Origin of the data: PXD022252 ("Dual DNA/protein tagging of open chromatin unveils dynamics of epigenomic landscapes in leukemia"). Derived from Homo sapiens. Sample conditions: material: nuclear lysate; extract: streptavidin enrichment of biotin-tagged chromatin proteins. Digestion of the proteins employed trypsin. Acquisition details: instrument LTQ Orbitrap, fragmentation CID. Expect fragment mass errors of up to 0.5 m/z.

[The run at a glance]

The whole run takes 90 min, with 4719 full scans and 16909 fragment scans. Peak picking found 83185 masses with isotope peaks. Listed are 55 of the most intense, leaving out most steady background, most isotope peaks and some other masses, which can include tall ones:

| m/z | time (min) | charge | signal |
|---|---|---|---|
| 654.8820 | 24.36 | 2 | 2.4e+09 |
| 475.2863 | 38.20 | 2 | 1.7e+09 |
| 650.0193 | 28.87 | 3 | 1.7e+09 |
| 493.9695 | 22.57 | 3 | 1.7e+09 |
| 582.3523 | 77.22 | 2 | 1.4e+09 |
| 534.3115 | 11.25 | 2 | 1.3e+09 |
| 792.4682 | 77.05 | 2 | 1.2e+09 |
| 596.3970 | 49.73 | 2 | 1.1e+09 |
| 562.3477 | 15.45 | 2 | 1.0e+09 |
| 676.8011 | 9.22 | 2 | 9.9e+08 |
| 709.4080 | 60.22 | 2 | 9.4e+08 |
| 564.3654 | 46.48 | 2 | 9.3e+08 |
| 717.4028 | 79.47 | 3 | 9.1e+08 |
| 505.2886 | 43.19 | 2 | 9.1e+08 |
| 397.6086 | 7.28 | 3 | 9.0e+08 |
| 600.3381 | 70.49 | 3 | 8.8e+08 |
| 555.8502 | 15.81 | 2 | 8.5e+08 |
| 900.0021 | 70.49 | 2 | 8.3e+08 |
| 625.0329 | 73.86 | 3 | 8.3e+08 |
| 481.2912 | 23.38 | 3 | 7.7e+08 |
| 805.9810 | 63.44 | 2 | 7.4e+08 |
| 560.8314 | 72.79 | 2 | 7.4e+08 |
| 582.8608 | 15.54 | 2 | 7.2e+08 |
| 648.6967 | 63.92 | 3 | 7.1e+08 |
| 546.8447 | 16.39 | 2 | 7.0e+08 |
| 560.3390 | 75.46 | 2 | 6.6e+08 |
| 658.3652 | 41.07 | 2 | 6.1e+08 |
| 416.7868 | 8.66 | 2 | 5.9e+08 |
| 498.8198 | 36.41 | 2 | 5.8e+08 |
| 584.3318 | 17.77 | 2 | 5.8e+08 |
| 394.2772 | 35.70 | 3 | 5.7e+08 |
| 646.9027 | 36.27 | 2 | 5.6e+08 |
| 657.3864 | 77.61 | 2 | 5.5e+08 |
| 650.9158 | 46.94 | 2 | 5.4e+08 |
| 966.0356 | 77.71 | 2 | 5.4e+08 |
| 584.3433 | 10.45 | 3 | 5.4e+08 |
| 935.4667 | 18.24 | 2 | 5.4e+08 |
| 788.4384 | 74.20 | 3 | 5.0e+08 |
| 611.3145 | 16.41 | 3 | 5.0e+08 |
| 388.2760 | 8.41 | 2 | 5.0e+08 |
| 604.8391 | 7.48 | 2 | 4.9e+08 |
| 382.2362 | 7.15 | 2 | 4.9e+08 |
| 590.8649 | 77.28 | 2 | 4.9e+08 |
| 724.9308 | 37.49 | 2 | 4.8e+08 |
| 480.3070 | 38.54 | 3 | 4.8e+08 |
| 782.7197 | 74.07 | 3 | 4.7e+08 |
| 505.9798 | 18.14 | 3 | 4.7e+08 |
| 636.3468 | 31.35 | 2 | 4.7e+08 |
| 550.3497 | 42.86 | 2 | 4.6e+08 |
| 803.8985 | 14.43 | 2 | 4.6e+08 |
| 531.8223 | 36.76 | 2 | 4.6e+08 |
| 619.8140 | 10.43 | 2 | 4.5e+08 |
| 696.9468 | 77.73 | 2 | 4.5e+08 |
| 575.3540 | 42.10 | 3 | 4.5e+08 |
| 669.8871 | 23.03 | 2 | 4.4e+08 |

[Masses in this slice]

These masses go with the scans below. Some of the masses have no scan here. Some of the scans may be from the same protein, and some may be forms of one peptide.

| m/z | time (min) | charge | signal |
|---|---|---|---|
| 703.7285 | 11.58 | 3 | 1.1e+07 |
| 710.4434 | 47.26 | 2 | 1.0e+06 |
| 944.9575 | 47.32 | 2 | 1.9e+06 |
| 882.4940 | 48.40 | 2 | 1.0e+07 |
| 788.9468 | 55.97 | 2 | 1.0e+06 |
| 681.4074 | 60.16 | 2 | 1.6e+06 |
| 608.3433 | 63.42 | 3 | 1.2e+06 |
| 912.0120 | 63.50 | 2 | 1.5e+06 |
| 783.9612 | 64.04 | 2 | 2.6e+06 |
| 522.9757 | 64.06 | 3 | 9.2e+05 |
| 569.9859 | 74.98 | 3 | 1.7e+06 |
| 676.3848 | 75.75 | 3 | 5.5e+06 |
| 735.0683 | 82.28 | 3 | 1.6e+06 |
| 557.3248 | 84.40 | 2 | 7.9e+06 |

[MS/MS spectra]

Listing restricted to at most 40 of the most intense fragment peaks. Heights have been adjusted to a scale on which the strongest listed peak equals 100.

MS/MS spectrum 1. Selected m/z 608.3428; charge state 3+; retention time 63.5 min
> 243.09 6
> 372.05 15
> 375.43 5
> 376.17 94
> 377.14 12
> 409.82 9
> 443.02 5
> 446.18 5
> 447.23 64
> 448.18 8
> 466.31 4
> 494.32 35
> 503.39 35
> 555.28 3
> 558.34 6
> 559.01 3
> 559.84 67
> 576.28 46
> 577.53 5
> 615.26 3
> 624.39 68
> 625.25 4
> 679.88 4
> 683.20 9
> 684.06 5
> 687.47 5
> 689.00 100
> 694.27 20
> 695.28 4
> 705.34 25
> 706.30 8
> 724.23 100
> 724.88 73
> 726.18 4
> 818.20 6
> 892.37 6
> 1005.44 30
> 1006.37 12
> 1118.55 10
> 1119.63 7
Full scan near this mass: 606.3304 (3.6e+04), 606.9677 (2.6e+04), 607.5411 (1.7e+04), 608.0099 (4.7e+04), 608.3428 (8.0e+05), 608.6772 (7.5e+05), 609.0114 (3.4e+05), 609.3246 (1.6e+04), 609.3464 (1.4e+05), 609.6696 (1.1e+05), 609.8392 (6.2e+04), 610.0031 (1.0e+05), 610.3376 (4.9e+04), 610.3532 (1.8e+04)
Match: [TMT6plex]-SETFPTILEEAK[TMT6plex]
How sure: firm, 99%
Explained peaks:
  376.17 y1
  377.14 y1+i
  409.82 y5^2
  446.18 b2
  447.23 y2
  448.18 y2+i
  466.31 y6^2
  494.32 b7-18^2
  503.39 b7^2
  558.34 y3-18
  559.84 b8^2
  576.28 y3
  615.26 b9-18^2
  624.39 b9^2
  679.88 b10-18^2
  689.00 b10^2
  694.27 b4
  695.28 b4+i
  705.34 y4
  706.30 y4+i
  724.23 b11^2
  892.37 b6
  1005.44 b7
  1006.37 b7+i
  1118.55 b8
  1119.63 b8+i

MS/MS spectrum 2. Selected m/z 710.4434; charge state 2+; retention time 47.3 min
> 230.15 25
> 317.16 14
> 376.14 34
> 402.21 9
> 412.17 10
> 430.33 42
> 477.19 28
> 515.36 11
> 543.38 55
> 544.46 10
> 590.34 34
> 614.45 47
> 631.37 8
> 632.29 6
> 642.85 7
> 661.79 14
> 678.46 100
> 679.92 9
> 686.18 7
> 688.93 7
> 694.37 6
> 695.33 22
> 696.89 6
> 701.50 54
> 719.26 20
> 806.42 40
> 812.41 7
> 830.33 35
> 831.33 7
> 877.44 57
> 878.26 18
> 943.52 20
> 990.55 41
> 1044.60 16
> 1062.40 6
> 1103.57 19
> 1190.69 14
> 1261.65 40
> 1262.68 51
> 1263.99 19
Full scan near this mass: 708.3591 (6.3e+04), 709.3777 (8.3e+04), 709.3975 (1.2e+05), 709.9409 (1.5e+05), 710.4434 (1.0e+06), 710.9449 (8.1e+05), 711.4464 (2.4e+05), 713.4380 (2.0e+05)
Match: [TMT6plex]-SLLASELTK[TMT6plex]
How sure: firm, 99%
Explained peaks:
  317.16 b1
  376.14 y1
  402.21 a2
  412.17 b2-18
  430.33 b2
  477.19 y2
  515.36 a3
  543.38 b3
  544.46 b3+i
  590.34 y3
  614.45 b4
  701.50 prec-18^2
  719.26 y4
  806.42 y5
  812.41 b6-18
  830.33 b6
  831.33 b6+i
  877.44 y6
  878.26 y6+i
  943.52 b7
  990.55 y7
  1044.60 b8
  1103.57 y8

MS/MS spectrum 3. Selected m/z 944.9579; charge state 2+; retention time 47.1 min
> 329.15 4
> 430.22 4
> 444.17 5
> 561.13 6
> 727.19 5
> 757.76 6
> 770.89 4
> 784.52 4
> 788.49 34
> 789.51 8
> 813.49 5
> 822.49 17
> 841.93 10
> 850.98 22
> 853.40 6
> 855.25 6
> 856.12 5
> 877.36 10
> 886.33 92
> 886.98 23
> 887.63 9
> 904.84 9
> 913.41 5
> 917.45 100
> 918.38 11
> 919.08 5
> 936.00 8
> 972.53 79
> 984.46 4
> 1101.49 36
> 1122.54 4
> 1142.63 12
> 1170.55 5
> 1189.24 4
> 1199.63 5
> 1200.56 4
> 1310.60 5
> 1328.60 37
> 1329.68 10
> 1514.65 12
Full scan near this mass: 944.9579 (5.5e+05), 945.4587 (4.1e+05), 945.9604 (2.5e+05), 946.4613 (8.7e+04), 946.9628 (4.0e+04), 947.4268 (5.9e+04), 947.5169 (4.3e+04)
Match: [TMT6plex]-VTN[Deamidated]GSVEPQGEWEGAV
How sure: good, 95%
Explained peaks:
  329.15 b1
  430.22 b2
  561.13 y5
  788.49 b6
  789.51 b6+i
  917.45 b7
  918.38 b7+i
  936.00 prec-18^2
  972.53 y9
  1101.49 y10
  1142.63 b9
  1199.63 b10
  1310.60 b11-18
  1328.60 b11
  1329.68 b11+i
  1514.65 b12

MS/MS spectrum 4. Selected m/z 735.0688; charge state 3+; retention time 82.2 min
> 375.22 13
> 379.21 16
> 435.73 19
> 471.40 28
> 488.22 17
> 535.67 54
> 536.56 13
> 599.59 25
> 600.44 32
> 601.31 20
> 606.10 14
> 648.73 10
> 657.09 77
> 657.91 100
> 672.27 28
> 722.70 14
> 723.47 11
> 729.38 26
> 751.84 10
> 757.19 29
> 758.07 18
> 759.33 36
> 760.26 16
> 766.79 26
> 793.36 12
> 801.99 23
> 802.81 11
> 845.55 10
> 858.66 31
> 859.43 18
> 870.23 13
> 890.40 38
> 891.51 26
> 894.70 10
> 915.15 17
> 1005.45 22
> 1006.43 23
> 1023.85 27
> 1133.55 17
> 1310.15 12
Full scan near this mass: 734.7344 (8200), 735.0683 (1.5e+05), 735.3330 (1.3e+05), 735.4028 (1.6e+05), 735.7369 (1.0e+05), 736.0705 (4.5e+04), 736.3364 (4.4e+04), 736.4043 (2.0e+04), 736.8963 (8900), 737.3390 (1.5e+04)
Match: [TMT6plex]-REIEIAEQDMSALISLR
How sure: firm, 99%
Explained peaks:
  375.22 y3
  379.21 b4^2
  435.73 b5^2
  471.40 b6^2
  488.22 y4
  535.67 b7^2
  601.31 y5
  648.73 b9-17^2 or b9-18^2
  657.09 b9^2
  672.27 y6
  722.70 b10^2
  759.33 y7
  760.26 y7+i
  766.79 b11^2
  801.99 b12^2
  858.66 b13^2
  890.40 y8
  891.51 y8+i
  915.15 b14^2
  1005.45 y9
  1006.43 b16-17^2 or b16-18^2
  1133.55 y10

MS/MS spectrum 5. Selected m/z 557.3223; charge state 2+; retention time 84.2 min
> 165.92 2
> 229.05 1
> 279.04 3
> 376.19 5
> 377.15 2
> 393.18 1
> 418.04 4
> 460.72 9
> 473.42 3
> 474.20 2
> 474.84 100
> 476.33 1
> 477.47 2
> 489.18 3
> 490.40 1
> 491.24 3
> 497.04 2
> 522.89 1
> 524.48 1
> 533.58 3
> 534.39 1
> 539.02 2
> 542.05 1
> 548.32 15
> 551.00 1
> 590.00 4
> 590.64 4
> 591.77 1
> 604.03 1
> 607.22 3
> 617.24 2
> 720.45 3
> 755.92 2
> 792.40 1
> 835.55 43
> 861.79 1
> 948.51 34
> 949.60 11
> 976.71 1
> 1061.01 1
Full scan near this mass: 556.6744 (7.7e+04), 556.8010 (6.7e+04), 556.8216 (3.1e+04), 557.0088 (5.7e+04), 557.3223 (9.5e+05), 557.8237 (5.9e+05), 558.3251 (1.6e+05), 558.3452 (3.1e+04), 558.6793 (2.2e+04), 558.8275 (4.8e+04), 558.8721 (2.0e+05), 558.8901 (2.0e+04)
Match: [TMT6plex]-YLTLDIF
How sure: firm, 98%
Explained peaks:
  279.04 y2
  376.19 y3-18
  377.15 y3-18+i
  548.32 prec-18^2
  607.22 b3
  720.45 b4
  835.55 b5
  948.51 b6
  949.60 b6+i

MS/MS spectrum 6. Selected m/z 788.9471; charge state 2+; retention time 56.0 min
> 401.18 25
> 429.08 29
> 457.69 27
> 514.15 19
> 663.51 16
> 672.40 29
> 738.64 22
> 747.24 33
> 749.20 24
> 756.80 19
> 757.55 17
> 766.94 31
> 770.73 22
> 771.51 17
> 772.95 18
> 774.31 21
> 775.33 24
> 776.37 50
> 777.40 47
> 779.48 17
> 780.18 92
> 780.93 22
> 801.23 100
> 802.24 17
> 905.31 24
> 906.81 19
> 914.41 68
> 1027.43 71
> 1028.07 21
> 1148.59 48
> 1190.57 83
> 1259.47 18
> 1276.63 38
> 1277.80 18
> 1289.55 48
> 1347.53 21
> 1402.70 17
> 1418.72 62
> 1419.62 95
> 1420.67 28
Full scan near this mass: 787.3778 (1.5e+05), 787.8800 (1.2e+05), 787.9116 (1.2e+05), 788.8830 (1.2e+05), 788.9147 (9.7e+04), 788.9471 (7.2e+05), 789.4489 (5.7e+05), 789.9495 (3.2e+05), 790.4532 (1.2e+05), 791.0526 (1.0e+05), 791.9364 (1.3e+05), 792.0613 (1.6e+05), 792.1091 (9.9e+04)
Match: [TMT6plex]-AQNEEILYVLR
How sure: firm, 99%
Explained peaks:
  401.18 a2
  429.08 b2
  663.51 y5
  672.40 b4
  776.37 y6
  780.18 prec-18^2
  801.23 b5
  802.24 b5+i
  905.31 y7
  914.41 b6
  1027.43 b7
  1148.59 y9
  1190.57 b8
  1259.47 y10-17
  1276.63 y10
  1277.80 y10+i
  1289.55 b9
  1402.70 b10

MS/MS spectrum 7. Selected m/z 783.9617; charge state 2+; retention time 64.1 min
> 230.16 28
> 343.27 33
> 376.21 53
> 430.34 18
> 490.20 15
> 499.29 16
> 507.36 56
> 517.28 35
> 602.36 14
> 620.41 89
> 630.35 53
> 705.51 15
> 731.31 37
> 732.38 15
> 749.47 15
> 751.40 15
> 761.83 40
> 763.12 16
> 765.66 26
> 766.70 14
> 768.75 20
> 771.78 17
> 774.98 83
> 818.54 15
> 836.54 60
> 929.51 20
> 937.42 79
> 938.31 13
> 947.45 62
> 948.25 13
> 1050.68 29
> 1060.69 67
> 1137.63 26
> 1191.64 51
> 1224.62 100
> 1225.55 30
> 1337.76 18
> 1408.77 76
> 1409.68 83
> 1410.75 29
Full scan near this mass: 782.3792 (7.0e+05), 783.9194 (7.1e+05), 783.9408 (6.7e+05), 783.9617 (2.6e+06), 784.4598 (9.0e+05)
Match: [TMT6plex]-ISSLTSEIMK[TMT6plex]
How sure: firm, 99%
Explained peaks:
  343.27 b1
  376.21 y1
  430.34 b2
  490.20 y2-17
  499.29 b3-18
  507.36 y2
  517.28 b3
  602.36 a4 or y3-18
  620.41 y3
  630.35 b4
  731.31 b5
  732.38 b5+i
  749.47 y4
  774.98 prec-18^2
  818.54 b6
  836.54 y5
  929.51 b7-18
  937.42 y6
  938.31 y6+i
  947.45 b7
  1050.68 y7
  1060.69 b8
  1137.63 y8
  1191.64 b9
  1224.62 y9
  1225.55 y9+i

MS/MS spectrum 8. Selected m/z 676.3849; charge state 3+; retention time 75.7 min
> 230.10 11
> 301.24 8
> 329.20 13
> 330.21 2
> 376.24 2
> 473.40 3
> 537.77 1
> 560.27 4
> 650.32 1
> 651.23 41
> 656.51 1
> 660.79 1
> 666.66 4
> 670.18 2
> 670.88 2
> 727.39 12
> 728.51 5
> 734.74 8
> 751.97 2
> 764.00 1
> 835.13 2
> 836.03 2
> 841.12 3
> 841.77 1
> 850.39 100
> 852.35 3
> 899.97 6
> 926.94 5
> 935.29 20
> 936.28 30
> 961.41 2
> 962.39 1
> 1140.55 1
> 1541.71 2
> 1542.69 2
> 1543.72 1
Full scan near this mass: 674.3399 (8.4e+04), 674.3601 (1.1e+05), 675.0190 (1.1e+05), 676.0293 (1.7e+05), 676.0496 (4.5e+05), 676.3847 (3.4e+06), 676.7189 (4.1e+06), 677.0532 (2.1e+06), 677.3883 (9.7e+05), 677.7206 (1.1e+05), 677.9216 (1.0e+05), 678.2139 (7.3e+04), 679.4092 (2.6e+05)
Match: [TMT6plex]-VPVSDLLLSYESPK[TMT6plex] with a sodium ion in place of a proton (+21.982 Da) (unlocalised)
How sure: good, 90%
Explained peaks:
  301.24 a1
  329.20 b1
  376.24 y1
  473.40 y2
  560.27 y3
  651.23 y9^2
  727.39 b5
  728.51 b5+i
  734.74 b11^2
  841.12 y13-18^2
  850.39 y13^2
  961.41 y6
  962.39 y6+i

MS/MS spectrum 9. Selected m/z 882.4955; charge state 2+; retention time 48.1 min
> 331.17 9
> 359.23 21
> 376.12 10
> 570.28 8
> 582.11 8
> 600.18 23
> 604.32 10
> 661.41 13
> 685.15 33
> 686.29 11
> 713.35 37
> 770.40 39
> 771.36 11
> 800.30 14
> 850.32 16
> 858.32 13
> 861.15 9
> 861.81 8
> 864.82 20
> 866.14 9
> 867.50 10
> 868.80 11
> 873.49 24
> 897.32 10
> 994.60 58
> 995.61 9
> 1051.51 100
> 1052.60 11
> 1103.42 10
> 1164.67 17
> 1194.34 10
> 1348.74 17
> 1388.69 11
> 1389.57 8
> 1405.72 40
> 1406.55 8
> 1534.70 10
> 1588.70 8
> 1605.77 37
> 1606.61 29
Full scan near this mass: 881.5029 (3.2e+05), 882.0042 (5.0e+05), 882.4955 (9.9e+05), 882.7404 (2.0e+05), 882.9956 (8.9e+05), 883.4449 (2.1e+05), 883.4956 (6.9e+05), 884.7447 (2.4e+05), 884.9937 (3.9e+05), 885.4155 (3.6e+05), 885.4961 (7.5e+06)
Match: [TMT6plex]-EGPSLGPPPVASALSR
How sure: firm, 99%
Explained peaks:
  331.17 a1
  359.23 b1
  600.18 b4
  604.32 y6
  713.35 b5
  770.40 b6
  771.36 b6+i
  800.30 y8
  867.50 b7
  873.49 prec-18^2
  994.60 y10
  995.61 y10+i
  1051.51 y11
  1052.60 y11+i
  1164.67 y12
  1348.74 y14
  1388.69 y15-17
  1389.57 y15-17+i
  1405.72 y15
  1406.55 y15+i

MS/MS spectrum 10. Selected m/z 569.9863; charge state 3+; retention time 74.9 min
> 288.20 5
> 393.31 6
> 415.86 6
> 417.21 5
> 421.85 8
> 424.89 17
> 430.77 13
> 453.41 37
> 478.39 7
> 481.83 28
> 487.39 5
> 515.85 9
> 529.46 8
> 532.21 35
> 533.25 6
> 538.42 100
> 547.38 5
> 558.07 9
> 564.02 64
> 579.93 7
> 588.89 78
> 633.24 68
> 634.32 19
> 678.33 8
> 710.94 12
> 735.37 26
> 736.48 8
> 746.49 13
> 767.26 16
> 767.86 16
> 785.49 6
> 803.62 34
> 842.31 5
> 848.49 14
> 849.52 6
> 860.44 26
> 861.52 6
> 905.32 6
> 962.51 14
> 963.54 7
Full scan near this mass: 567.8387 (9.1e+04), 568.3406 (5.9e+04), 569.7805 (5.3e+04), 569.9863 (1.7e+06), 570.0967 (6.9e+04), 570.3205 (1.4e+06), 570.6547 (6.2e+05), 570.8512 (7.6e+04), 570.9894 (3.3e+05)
Match: [TMT6plex]-FTSIGLGGLTDELR
How sure: firm, 99%
Explained peaks:
  288.20 y2
  393.31 y7-18^2
  417.21 y3
  421.85 y8-18^2
  424.89 b6^2
  430.77 y8^2
  453.41 b7^2
  481.83 b8^2
  487.39 y9^2
  515.85 y10^2
  529.46 b9-18^2
  532.21 y4
  533.25 y4+i
  538.42 b9^2
  564.02 prec-18^3
  579.93 b10-18^2
  588.89 b10^2
  633.24 y5
  634.32 y5+i
  678.33 b4
  710.94 b12^2
  735.37 b5
  736.48 b5+i
  746.49 y6
  767.86 b13^2
  842.31 y8-18
  848.49 b6
  849.52 b6+i
  860.44 y8
  861.52 y8+i
  962.51 b8
  963.54 b8+i

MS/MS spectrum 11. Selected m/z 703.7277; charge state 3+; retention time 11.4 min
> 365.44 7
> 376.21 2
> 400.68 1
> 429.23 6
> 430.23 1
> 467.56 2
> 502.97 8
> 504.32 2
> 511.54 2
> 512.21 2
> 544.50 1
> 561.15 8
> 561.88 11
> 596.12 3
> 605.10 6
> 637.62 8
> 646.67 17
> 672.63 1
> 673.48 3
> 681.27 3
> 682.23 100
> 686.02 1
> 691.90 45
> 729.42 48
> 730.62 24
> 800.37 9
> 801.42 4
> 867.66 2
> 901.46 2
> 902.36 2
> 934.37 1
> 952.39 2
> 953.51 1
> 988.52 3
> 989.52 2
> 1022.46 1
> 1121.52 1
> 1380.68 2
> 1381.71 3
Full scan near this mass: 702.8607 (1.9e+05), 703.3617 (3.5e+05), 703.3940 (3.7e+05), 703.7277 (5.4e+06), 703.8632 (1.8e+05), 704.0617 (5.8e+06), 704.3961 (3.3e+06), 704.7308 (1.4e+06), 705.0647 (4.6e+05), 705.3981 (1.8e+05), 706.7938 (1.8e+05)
Match: [TMT6plex]-AGAPPPSGSAVSTAPQQK[TMT6plex]
How sure: good, 90%
Explained peaks:
  365.44 y4^2
  376.21 y1
  429.23 b3
  430.23 b3+i
  502.97 b10-18^2
  504.32 y2
  512.21 b10^2
  561.15 b11^2
  646.67 b13-18^2 or b13-17^2
  682.23 b14-18^2
  729.42 y4
  800.37 y5
  801.42 y5+i
  901.46 y6
  988.52 y7
  989.52 y7+i
  1022.46 b10
  1121.52 b11
  1380.68 b14

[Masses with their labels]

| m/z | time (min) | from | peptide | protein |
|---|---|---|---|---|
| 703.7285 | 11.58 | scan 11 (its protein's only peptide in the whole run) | [TMT6plex]-AGAPPPSGSAVSTAPQQK[TMT6plex] | SRPK2 (rests on one peptide) |
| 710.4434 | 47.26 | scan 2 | [TMT6plex]-SLLASELTK[TMT6plex] | DIAPH1 |
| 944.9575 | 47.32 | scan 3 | [TMT6plex]-VTN[Deamidated]GSVEPQGEWEGAV | GPR107 |
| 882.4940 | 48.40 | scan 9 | [TMT6plex]-EGPSLGPPPVASALSR | RNF40 |
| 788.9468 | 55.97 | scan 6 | [TMT6plex]-AQNEEILYVLR | UGGT2 |
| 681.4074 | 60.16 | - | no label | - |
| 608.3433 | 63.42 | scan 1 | [TMT6plex]-SETFPTILEEAK[TMT6plex] | DIAPH1 |
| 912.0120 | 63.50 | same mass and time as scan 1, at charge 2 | [TMT6plex]-SETFPTILEEAK[TMT6plex] | DIAPH1 |
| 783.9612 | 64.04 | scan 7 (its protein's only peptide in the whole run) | [TMT6plex]-ISSLTSEIMK[TMT6plex] | HAUS3 (rests on one peptide) |
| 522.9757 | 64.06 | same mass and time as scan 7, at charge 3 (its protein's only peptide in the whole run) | [TMT6plex]-ISSLTSEIMK[TMT6plex] | HAUS3 (rests on one peptide) |
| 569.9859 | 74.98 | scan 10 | [TMT6plex]-FTSIGLGGLTDELR | CWC22 |
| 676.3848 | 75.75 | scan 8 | [TMT6plex]-VPVSDLLLSYESPK[TMT6plex] + a sodium ion in place of a proton (+21.982 Da) (site open) | TBCE |
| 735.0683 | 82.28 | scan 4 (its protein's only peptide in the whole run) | [TMT6plex]-REIEIAEQDMSALISLR | AHCYL1 (rests on one peptide) |
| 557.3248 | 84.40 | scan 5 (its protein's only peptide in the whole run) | [TMT6plex]-YLTLDIF | AKR1C1 (or a close relative) (rests on one peptide) |

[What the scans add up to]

- Scans 1 and 2: 2 peptides of Protein diaphanous homolog 1 (DIAPH1, O60610). These scans cover residues 1231-1239 and 1254-1265 of its 1272 residues.